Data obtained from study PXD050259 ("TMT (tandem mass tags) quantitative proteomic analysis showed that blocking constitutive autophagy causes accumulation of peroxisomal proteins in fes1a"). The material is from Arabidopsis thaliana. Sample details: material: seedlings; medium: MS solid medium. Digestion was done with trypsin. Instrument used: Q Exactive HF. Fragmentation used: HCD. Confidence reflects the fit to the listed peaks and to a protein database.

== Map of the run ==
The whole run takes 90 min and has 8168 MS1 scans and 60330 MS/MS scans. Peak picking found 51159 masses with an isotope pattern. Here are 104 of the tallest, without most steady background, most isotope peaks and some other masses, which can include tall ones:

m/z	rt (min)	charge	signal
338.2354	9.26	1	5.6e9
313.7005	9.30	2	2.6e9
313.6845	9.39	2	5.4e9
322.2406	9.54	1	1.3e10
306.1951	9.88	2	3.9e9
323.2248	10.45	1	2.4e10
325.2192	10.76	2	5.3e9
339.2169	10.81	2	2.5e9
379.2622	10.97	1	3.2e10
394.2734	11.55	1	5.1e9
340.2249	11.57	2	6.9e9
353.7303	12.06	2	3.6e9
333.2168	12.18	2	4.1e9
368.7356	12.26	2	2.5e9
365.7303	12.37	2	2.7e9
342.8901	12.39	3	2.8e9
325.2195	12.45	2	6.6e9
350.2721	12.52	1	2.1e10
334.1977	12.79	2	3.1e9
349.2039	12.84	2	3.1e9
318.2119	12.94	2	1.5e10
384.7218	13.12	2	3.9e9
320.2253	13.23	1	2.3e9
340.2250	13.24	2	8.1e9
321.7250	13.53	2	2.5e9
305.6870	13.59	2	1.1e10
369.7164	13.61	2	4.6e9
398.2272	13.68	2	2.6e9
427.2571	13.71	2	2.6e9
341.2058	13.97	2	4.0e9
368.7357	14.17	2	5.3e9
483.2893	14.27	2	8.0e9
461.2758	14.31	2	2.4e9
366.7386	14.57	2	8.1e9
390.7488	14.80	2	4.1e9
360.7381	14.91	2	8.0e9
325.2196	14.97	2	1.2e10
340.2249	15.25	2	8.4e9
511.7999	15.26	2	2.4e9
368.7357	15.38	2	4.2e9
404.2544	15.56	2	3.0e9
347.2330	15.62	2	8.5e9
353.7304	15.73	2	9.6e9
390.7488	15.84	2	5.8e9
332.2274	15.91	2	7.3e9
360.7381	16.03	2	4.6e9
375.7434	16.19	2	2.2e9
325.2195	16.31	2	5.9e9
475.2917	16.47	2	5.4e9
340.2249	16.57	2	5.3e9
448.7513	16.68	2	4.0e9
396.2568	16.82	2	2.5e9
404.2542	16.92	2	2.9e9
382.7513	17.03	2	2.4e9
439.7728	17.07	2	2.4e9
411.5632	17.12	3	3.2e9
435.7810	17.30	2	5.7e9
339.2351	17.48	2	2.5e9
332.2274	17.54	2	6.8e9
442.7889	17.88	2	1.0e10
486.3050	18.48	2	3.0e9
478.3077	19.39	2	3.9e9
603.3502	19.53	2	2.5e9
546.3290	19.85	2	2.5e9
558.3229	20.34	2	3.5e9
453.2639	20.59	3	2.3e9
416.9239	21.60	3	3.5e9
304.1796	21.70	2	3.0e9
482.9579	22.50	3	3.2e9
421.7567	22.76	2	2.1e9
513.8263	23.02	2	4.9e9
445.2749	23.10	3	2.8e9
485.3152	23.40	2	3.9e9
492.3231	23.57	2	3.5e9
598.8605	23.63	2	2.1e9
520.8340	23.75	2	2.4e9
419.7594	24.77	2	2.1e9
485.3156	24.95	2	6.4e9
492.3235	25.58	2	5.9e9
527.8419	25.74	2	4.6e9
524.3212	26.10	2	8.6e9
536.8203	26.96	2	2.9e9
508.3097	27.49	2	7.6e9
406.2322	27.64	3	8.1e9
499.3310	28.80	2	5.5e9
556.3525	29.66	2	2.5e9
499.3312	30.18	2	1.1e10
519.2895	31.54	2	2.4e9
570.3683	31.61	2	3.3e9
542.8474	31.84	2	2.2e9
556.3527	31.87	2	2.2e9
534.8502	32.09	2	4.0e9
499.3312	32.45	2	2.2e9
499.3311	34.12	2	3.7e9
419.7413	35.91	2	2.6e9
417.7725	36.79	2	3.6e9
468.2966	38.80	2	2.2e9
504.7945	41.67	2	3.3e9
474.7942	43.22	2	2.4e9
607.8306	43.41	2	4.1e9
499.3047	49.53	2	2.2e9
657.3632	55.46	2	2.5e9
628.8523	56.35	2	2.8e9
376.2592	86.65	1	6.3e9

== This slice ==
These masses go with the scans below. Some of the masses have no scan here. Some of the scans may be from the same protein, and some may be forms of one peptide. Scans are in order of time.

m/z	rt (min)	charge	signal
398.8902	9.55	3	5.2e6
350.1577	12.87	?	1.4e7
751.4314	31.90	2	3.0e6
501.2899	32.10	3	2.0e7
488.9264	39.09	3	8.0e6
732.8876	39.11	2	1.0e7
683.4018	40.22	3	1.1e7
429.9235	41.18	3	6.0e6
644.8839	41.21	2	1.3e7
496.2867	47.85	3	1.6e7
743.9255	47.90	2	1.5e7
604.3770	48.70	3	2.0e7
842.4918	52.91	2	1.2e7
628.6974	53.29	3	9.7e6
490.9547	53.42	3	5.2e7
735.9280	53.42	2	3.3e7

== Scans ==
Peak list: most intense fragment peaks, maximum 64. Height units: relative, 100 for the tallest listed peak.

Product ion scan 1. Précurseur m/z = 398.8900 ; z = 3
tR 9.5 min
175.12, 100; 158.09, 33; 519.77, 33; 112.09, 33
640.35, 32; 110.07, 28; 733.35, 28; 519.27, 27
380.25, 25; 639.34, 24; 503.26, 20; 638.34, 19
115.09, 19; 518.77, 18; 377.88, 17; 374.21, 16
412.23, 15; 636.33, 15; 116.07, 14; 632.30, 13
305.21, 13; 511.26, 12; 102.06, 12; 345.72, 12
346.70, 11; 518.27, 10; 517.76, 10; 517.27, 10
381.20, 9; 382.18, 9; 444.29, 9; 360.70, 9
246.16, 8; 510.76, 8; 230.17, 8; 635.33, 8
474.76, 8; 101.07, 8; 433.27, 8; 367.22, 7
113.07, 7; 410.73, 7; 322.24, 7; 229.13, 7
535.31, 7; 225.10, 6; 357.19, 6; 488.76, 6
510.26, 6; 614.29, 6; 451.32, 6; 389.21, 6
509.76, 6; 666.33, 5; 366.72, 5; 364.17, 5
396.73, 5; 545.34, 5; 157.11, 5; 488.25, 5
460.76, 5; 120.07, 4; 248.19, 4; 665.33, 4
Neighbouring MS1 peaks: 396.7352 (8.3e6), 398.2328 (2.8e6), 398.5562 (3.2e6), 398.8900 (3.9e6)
Possible peptides: {"[TMTpro]-RTEEQAR selected as M+1": 0.99}
Source protein: Probable ribose-5-phosphate isomerase 3, chloroplastic (RPI3, Q9S726)
Ion assignments:
Imm-Q	101.07
Imm-E	102.06
Imm-R-17	112.09
y(1)-18	157.11
y(1)-17	158.09
y(1)	175.12
y(2)-17	229.13
y(2)	246.16
whole tag	305.21
y(3)-17	357.19
y(3)	374.21
b(4)^2+	410.73
b(5)^2+	474.76
y(4)	503.26
b(2)-17	545.34
y(5)-18	614.29
y(5)	632.30
y(6)	733.35

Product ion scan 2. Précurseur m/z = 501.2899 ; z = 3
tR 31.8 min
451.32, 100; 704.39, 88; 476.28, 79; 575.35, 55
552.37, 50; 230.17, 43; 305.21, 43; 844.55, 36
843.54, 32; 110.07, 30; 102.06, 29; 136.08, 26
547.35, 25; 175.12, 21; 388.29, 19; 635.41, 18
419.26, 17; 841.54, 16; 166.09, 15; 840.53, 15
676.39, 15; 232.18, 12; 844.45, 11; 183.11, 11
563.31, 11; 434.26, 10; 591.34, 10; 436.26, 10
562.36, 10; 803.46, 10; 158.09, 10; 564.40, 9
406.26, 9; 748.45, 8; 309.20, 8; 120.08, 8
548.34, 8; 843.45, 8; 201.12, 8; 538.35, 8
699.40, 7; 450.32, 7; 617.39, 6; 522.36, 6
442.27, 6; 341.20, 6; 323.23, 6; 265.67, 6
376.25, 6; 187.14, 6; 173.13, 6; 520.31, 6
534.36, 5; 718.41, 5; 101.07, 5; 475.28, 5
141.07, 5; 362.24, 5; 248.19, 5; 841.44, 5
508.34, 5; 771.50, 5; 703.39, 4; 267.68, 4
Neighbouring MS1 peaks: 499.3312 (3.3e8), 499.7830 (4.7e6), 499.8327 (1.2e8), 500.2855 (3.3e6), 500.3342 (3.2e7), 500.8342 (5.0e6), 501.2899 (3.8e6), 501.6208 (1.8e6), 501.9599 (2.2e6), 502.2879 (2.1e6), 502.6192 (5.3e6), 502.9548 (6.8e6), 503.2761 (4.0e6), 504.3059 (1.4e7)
Possible peptides: {"[TMTpro]-NGVEVM[Oxidation]TK[TMTpro]": 0.99}
Source protein: Probable ribose-5-phosphate isomerase 3, chloroplastic (RPI3, Q9S726)
Ion assignments:
Imm-E	102.06
y(2)-18^2+	267.68
whole tag	305.21
y(3)-18^2+	341.20
b(1)	419.26
y(1)	451.32
b(2)	476.28
y(2)-18	534.36
a(3)	547.35
y(2)	552.37
b(3)	575.35
y(3)-64	635.41
a(4)	676.39
y(3)	699.40
b(4)	704.39
b(5)	803.46

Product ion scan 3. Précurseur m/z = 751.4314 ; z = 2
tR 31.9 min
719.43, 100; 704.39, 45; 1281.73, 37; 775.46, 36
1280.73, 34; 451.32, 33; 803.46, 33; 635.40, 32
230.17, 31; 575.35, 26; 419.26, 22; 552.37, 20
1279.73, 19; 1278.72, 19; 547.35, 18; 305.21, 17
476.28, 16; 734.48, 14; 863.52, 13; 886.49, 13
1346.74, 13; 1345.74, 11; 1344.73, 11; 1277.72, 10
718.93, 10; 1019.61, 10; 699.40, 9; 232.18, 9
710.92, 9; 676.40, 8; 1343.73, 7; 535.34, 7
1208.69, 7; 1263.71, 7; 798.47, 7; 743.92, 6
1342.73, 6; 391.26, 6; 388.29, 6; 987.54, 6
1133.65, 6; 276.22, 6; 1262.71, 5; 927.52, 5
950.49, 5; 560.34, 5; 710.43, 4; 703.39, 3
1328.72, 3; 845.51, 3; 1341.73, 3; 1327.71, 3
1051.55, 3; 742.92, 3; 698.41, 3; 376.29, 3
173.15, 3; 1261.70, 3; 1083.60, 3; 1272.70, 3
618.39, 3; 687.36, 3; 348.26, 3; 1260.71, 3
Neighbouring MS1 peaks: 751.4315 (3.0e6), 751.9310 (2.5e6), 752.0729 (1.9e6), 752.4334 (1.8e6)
Same neutral mass as scan 2, in a different charge state and at about the same time. Recurring here: that scan's b(1), b(2), b(3), b(4), b(5), y(1), y(2) and y(3).
Possible peptides: {"[TMTpro]-NGVEVM[Oxidation]TK[TMTpro]": 0.99}
Source protein: Probable ribose-5-phosphate isomerase 3, chloroplastic (RPI3, Q9S726)
Ion assignments:
whole tag	305.21
a(1)	391.26
b(1)	419.26
y(1)	451.32
b(2)	476.28
y(2)-17	535.34
a(3)	547.35
y(2)	552.37
b(3)	575.35
y(3)-64	635.40
a(4)	676.40
b(4)-17	687.36
y(3)	699.40
b(4)	704.39
precursor-64^2+	719.43
y(4)-64	734.48
precursor-17^2+	742.92
a(5)	775.46
y(4)	798.47
b(5)	803.46
y(5)-64	863.52
b(6)-64	886.49
y(5)	927.52
b(6)	950.49
b(7)-64	987.54
y(7)-64	1019.61
y(7)	1083.60

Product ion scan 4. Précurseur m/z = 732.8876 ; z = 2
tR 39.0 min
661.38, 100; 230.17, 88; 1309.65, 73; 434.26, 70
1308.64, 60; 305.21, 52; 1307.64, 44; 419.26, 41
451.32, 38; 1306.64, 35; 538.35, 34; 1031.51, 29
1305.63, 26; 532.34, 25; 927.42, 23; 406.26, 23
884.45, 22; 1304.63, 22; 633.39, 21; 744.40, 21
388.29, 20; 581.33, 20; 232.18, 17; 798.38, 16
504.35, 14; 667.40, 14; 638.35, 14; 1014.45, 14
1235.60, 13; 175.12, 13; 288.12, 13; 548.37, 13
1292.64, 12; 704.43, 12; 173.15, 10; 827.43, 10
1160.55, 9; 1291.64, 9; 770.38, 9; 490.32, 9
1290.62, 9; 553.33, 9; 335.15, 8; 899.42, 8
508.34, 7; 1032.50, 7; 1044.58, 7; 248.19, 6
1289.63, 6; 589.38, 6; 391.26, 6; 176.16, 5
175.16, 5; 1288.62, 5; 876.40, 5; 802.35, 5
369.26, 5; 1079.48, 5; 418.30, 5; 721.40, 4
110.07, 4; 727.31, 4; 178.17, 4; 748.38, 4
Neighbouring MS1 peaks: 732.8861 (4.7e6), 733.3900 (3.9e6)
Possible peptides: {"[TMTpro]-EFGC[Carbamidomethyl]ESK[TMTpro]": 0.99}
Source protein: Probable ribose-5-phosphate isomerase 3, chloroplastic (RPI3, Q9S726)
Ion assignments:
whole tag	305.21
a(1)	406.26
b(1)	434.26
y(1)	451.32
y(2)	538.35
a(2)	553.33
b(2)	581.33
b(3)	638.35
y(3)	667.40
a(4)	770.38
b(4)	798.38
y(4)	827.43
y(5)	884.45
a(5)	899.42
b(5)	927.42
b(6)	1014.45
y(6)	1031.51

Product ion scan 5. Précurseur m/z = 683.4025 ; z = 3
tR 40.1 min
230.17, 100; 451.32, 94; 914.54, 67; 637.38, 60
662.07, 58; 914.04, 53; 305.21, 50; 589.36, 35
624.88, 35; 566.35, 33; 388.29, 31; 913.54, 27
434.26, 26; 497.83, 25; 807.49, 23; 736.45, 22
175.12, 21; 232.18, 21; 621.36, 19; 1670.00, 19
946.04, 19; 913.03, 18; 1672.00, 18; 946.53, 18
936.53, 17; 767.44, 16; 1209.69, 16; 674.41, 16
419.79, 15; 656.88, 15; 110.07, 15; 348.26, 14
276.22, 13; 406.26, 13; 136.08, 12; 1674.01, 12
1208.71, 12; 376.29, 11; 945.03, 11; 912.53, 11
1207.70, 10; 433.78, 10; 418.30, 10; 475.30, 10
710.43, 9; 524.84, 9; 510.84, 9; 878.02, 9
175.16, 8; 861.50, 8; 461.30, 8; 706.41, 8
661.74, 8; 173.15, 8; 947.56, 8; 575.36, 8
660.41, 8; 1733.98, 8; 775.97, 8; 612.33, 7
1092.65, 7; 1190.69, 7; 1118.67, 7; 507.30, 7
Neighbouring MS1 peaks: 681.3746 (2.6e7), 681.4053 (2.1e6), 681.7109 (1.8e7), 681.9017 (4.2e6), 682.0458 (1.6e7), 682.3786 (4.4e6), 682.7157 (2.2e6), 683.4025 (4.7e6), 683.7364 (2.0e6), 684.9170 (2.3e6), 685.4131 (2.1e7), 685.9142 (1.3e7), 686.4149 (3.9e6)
Possible peptides: {"[TMTpro]-EK[TMTpro]M[Oxidation]VEAVADK[TMTpro]": 0.99}
Source protein: Probable ribose-5-phosphate isomerase 3, chloroplastic (RPI3, Q9S726)
Ion assignments:
whole tag	305.21
a(1)	406.26
b(2)^2+	433.78
b(1)	434.26
y(1)	451.32
b(3)^2+	507.30
y(2)	566.35
b(5)^2+	621.36
y(3)	637.38
b(6)^2+	656.88
precursor-64^3+	662.07
b(7)^2+	706.41
y(4)	736.45
y(5)	807.49
y(6)	936.53

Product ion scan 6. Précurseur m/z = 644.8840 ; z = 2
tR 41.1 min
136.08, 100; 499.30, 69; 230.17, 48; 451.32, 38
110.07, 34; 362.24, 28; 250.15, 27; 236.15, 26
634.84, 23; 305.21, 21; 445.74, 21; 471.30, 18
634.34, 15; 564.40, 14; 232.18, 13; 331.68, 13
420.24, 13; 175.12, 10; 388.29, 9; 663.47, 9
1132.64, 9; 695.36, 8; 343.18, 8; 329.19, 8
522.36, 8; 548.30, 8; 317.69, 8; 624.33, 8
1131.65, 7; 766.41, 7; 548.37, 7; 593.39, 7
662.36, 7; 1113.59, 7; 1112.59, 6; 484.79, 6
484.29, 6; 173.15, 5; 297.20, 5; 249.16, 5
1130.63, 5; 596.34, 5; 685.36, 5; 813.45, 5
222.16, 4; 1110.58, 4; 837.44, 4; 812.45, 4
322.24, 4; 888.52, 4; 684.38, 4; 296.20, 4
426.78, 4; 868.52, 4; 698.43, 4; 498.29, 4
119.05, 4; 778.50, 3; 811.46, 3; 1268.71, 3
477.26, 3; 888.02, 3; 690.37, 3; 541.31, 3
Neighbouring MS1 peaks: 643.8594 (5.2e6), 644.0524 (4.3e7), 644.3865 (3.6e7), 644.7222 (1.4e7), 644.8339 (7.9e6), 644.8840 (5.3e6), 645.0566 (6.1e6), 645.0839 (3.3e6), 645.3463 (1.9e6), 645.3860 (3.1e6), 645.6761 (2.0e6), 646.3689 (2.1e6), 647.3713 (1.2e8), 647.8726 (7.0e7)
Possible peptides: {"[TMTpro]-DGFAAAK[TMTpro] selected as M+1": 0.75, "another sequence or form": 0.25}
Source protein: Probable ribose-5-phosphate isomerase 3, chloroplastic (RPI3, Q9S726), if the peptide is right
Ion assignments:
whole tag	305.21
b(1)	420.24
y(1)	451.32
b(2)	477.26
y(2)	522.36
y(3)	593.39
a(3)	596.34
b(3)	624.33
b(4)	695.36
b(5)	766.41
b(6)	837.44
y(6)	868.52

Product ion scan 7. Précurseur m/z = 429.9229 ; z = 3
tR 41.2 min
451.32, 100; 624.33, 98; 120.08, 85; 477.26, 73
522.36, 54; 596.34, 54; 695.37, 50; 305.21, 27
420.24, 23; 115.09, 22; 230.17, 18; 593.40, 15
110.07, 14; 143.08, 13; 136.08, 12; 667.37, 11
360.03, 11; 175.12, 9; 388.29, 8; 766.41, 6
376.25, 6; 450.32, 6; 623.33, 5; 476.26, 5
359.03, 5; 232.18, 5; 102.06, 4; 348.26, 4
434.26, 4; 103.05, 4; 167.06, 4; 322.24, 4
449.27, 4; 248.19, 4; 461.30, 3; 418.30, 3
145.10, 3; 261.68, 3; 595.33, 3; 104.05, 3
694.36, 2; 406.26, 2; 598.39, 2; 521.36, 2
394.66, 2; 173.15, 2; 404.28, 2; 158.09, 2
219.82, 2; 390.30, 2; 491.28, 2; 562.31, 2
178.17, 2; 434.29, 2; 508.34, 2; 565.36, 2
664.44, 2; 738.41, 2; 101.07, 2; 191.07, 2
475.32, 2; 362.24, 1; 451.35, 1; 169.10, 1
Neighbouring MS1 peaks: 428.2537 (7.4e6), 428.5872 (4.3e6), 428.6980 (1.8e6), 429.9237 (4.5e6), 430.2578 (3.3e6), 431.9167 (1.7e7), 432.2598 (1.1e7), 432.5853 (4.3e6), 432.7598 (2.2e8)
Possible peptides: {"[TMTpro]-DGFAAAK[TMTpro]": 0.99}
Source protein: Probable ribose-5-phosphate isomerase 3, chloroplastic (RPI3, Q9S726)
Ion assignments:
internal AA-28	115.09
Imm-F	120.08
internal AA	143.08
y(2)^2+	261.68
whole tag	305.21
b(1)	420.24
y(1)-17	434.29
a(2)	449.27
y(1)	451.32
b(2)	477.26
y(2)	522.36
y(3)	593.40
a(3)	596.34
b(3)	624.33
y(4)	664.44
a(4)	667.37
b(4)	695.37
a(5)	738.41
b(5)	766.41

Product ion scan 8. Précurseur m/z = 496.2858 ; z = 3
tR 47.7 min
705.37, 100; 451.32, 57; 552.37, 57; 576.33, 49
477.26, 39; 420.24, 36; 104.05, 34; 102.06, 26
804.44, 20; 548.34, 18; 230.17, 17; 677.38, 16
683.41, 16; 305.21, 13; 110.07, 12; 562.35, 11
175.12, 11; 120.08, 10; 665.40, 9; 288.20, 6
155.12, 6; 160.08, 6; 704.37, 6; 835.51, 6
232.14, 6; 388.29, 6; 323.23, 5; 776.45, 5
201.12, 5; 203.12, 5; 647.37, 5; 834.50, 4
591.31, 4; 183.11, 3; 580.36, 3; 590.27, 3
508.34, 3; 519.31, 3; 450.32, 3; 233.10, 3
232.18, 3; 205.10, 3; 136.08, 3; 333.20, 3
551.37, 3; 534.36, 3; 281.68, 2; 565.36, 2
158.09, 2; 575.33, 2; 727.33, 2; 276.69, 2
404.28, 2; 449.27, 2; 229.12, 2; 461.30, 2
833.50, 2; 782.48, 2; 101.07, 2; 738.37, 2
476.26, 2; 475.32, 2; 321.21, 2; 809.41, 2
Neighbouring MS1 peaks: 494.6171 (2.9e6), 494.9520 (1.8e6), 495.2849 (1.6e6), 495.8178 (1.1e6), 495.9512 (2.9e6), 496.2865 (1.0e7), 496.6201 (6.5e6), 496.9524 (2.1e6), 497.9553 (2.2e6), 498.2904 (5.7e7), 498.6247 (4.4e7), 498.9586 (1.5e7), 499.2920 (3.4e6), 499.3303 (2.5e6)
Possible peptides: {"[TMTpro]-N[Deamidated]GVEVMTK[TMTpro]": 0.99}
Source protein: Probable ribose-5-phosphate isomerase 3, chloroplastic (RPI3, Q9S726)
Ion assignments:
Imm-E	102.06
Imm-M	104.05
internal VE-28	201.12
internal MT-28	205.10
internal VE	229.12
internal MT	233.10
y(2)^2+	276.69
whole tag	305.21
y(3)-18^2+	333.20
b(1)	420.24
a(2)	449.27
y(1)	451.32
b(2)	477.26
y(2)-18	534.36
a(3)	548.34
y(2)	552.37
b(3)	576.33
y(3)-18	665.40
a(4)	677.38
y(3)	683.41
b(4)	705.37
a(5)	776.45
y(4)	782.48
b(5)	804.44

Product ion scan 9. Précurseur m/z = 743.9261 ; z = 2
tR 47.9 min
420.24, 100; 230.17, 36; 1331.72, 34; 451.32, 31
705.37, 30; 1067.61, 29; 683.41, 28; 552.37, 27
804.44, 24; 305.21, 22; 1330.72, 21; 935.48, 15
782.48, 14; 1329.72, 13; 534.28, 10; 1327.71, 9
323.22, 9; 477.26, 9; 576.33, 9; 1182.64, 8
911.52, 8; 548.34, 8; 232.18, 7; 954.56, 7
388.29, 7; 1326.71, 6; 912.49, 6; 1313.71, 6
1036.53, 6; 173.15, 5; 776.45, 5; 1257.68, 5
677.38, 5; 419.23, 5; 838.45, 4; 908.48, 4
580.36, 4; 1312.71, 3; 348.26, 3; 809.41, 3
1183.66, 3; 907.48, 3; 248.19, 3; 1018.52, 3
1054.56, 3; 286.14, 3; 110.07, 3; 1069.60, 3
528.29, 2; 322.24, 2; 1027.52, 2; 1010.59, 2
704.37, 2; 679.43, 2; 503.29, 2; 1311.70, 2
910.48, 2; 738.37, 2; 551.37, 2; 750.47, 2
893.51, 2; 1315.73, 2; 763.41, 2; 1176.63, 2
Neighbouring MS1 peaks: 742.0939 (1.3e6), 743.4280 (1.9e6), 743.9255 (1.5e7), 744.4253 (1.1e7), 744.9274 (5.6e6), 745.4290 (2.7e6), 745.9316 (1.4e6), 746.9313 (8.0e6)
Same neutral mass as scan 8, in a different charge state and at about the same time. Recurring here: that scan's b(2), b(3), b(4), b(5), y(1), y(2), y(3) and y(4).
Possible peptides: {"[TMTpro]-N[Deamidated]GVEVMTK[TMTpro]": 0.99}
Source protein: Probable ribose-5-phosphate isomerase 3, chloroplastic (RPI3, Q9S726)
Ion assignments:
internal GVE	286.14
whole tag	305.21
b(1)	420.24
y(1)	451.32
b(2)	477.26
a(3)	548.34
y(2)	552.37
b(3)	576.33
a(4)	677.38
y(3)	683.41
b(4)	705.37
a(5)	776.45
y(4)	782.48
b(5)	804.44
y(5)-18	893.51
a(6)	907.48
y(5)	911.52
b(6)	935.48
y(6)	1010.59
b(7)-18	1018.52
b(7)	1036.53
y(7)	1067.61

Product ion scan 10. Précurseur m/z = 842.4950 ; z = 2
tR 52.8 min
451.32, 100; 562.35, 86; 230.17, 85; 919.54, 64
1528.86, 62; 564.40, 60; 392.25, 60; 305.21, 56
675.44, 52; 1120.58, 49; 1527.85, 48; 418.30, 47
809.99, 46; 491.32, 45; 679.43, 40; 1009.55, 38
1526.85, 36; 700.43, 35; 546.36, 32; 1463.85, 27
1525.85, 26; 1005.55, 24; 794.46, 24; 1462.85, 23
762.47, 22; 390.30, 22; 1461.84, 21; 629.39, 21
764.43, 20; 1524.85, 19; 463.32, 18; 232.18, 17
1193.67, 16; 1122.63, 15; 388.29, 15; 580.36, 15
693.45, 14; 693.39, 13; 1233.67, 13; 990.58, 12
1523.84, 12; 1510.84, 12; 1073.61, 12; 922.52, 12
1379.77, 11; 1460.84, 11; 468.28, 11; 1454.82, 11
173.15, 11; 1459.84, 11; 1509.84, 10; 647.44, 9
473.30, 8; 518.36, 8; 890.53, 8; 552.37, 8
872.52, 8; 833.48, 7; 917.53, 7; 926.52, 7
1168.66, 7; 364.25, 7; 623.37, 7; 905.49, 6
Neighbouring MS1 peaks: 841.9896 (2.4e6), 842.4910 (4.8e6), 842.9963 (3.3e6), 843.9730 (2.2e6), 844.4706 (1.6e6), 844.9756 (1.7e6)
Possible peptides: {"[TMTpro]-SVALSQDDLK[TMTpro]": 0.99}
Source protein: Probable ribose-5-phosphate isomerase 3, chloroplastic (RPI3, Q9S726)
Ion assignments:
whole tag	305.21
a(1)	364.25
b(1)	392.25
y(1)	451.32
a(2)	463.32
b(2)-18	473.30
b(2)	491.32
b(3)	562.35
y(2)	564.40
a(4)	647.44
b(4)	675.44
y(3)	679.43
b(5)	762.47
y(4)	794.46
precursor-18^2+	833.48
b(6)-18	872.52
b(6)	890.53
y(5)-17	905.49
y(5)	922.52
b(7)	1005.55
y(6)	1009.55
b(8)	1120.58
y(7)	1122.63
y(8)	1193.67
b(9)	1233.67

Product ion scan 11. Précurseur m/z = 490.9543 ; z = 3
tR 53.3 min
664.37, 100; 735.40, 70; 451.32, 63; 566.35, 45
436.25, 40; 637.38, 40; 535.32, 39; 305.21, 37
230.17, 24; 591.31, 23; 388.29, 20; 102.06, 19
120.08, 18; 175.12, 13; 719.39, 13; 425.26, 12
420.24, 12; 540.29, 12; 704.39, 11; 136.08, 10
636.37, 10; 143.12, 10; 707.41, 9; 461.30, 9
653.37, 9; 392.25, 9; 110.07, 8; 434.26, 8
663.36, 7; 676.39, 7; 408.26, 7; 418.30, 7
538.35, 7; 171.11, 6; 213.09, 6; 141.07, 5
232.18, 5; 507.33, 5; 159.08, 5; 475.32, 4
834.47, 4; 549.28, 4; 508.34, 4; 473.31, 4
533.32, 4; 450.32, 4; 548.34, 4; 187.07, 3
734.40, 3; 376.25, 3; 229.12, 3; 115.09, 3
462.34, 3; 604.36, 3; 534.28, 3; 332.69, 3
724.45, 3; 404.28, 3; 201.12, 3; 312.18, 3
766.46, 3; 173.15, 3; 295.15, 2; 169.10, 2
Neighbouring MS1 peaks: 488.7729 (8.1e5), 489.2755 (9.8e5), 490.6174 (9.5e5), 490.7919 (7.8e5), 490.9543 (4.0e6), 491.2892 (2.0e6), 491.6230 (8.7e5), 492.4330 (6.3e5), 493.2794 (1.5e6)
Against scan 5, this peptide measures about 577.34 Da lighter. The peaks in common include that scan's y(1), y(2) and y(3).
Possible peptides: {"[TMTpro]-MVEAVADK[TMTpro]": 0.99}
Source protein: Probable ribose-5-phosphate isomerase 3, chloroplastic (RPI3, Q9S726)
Ion assignments:
Imm-E	102.06
internal AV-28	143.12
internal AD-28	159.08
internal AV	171.11
internal AD	187.07
internal VE-28	201.12
internal VE	229.12
whole tag	305.21
a(1)	408.26
b(1)	436.25
y(1)	451.32
a(2)	507.33
b(2)	535.32
y(2)-18	548.34
y(2)	566.35
a(3)	636.37
y(3)	637.38
b(3)	664.37
a(4)	707.41
b(4)	735.40
b(5)	834.47

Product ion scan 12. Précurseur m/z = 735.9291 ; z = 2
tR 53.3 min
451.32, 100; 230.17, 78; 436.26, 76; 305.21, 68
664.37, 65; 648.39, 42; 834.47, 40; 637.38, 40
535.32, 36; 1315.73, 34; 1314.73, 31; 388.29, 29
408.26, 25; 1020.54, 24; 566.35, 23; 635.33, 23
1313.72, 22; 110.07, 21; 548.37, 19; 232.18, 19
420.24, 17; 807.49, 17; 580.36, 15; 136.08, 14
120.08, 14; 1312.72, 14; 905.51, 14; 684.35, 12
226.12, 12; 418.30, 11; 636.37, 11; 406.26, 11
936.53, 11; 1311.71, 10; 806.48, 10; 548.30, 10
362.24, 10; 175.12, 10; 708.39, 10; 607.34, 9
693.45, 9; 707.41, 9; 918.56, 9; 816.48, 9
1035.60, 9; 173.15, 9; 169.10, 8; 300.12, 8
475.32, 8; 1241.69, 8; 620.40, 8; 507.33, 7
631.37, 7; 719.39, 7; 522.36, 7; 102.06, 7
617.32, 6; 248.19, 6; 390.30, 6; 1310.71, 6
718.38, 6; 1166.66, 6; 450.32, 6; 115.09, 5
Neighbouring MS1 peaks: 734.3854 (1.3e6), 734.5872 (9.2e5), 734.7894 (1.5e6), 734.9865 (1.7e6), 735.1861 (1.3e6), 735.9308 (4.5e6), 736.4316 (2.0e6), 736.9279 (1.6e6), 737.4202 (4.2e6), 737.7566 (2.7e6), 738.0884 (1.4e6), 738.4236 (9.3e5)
The same neutral mass as scan 11, in a different charge state and at about the same time. Recurring here: that scan's b(1), b(2), b(3), b(5), y(1), y(2) and y(3).
Possible peptides: {"[TMTpro]-MVEAVADK[TMTpro]": 0.99}
Source protein: Probable ribose-5-phosphate isomerase 3, chloroplastic (RPI3, Q9S726)
Ion assignments:
Imm-E	102.06
whole tag	305.21
a(1)	408.26
b(1)	436.26
y(1)	451.32
a(2)	507.33
b(2)	535.32
y(2)	566.35
a(3)	636.37
y(3)	637.38
b(3)	664.37
a(5)	806.48
y(5)	807.49
b(5)	834.47
b(6)	905.51
y(6)	936.53
b(7)	1020.54
y(7)	1035.60

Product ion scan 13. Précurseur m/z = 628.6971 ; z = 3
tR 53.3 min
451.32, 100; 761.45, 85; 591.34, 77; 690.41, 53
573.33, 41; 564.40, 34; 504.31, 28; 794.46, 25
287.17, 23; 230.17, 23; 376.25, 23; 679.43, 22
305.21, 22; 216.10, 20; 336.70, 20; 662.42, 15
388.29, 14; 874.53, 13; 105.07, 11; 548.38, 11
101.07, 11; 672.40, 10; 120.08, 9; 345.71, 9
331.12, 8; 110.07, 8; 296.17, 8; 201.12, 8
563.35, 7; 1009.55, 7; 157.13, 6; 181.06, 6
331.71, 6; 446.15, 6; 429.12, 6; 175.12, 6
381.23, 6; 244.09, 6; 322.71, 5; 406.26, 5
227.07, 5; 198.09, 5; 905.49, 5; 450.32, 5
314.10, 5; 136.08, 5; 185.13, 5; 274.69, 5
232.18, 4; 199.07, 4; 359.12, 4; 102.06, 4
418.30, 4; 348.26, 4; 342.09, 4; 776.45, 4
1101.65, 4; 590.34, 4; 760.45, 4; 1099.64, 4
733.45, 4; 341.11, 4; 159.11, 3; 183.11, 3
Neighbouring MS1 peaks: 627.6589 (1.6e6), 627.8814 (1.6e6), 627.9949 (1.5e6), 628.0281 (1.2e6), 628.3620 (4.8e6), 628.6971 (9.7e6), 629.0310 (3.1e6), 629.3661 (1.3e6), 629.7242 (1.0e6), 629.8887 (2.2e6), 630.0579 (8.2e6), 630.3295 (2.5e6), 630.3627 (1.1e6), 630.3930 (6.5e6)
Possible peptides: {"[TMTpro]-AQSVALSQDDLK[TMTpro] selected as M+1": 0.99}
Source protein: Probable ribose-5-phosphate isomerase 3, chloroplastic (RPI3, Q9S726)
Ion assignments:
Imm-Q	101.07
internal AL-28	157.13
internal LS-18	183.11
internal AL	185.13
internal QS-18	198.09
internal LS	201.12
internal QS	216.10
internal QD	244.09
whole tag	305.21
internal SQD	331.12
a(1)	348.26
internal QDD	359.12
b(1)	376.25
internal SQDD	446.15
y(1)	451.32
b(2)	504.31
a(3)	563.35
y(2)	564.40
b(3)-18	573.33
b(3)	591.34
a(4)	662.42
b(4)-18	672.40
y(3)	679.43
b(4)	690.41
a(5)	733.45
b(5)	761.45
y(4)-18	776.45
y(4)	794.46
b(6)	874.53
y(5)-17	905.49
y(6)	1009.55

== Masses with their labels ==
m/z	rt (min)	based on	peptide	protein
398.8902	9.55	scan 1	[TMTpro]-RTEEQAR selected as M+1	RPI3
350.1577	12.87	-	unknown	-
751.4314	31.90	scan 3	[TMTpro]-NGVEVM[Oxidation]TK[TMTpro]	RPI3
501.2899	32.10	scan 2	[TMTpro]-NGVEVM[Oxidation]TK[TMTpro]	RPI3
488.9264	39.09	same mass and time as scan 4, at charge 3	[TMTpro]-EFGC[Carbamidomethyl]ESK[TMTpro]	RPI3
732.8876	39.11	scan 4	[TMTpro]-EFGC[Carbamidomethyl]ESK[TMTpro]	RPI3
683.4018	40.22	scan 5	[TMTpro]-EK[TMTpro]M[Oxidation]VEAVADK[TMTpro]	RPI3
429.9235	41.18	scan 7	[TMTpro]-DGFAAAK[TMTpro]	RPI3
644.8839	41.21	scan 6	[TMTpro]-DGFAAAK[TMTpro] selected as M+1 (uncertain)	RPI3, if the peptide is right
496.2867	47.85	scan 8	[TMTpro]-N[Deamidated]GVEVMTK[TMTpro]	RPI3
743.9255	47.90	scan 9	[TMTpro]-N[Deamidated]GVEVMTK[TMTpro]	RPI3
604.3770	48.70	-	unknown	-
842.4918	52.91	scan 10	[TMTpro]-SVALSQDDLK[TMTpro]	RPI3
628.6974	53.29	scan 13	[TMTpro]-AQSVALSQDDLK[TMTpro] selected as M+1	RPI3
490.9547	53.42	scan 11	[TMTpro]-MVEAVADK[TMTpro]	RPI3
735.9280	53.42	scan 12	[TMTpro]-MVEAVADK[TMTpro]	RPI3

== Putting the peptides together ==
- Scans 1, 2, 3, 4, 5, 7, 8, 9, 10, 11, 12 and 13: 8 peptides of Probable ribose-5-phosphate isomerase 3, chloroplastic (RPI3, Q9S726). These scans cover residues 38-49, 101-107, 149-158, 201-207, 236-242 and 269-276 of its 276 residues. Scan 6 may belong here too.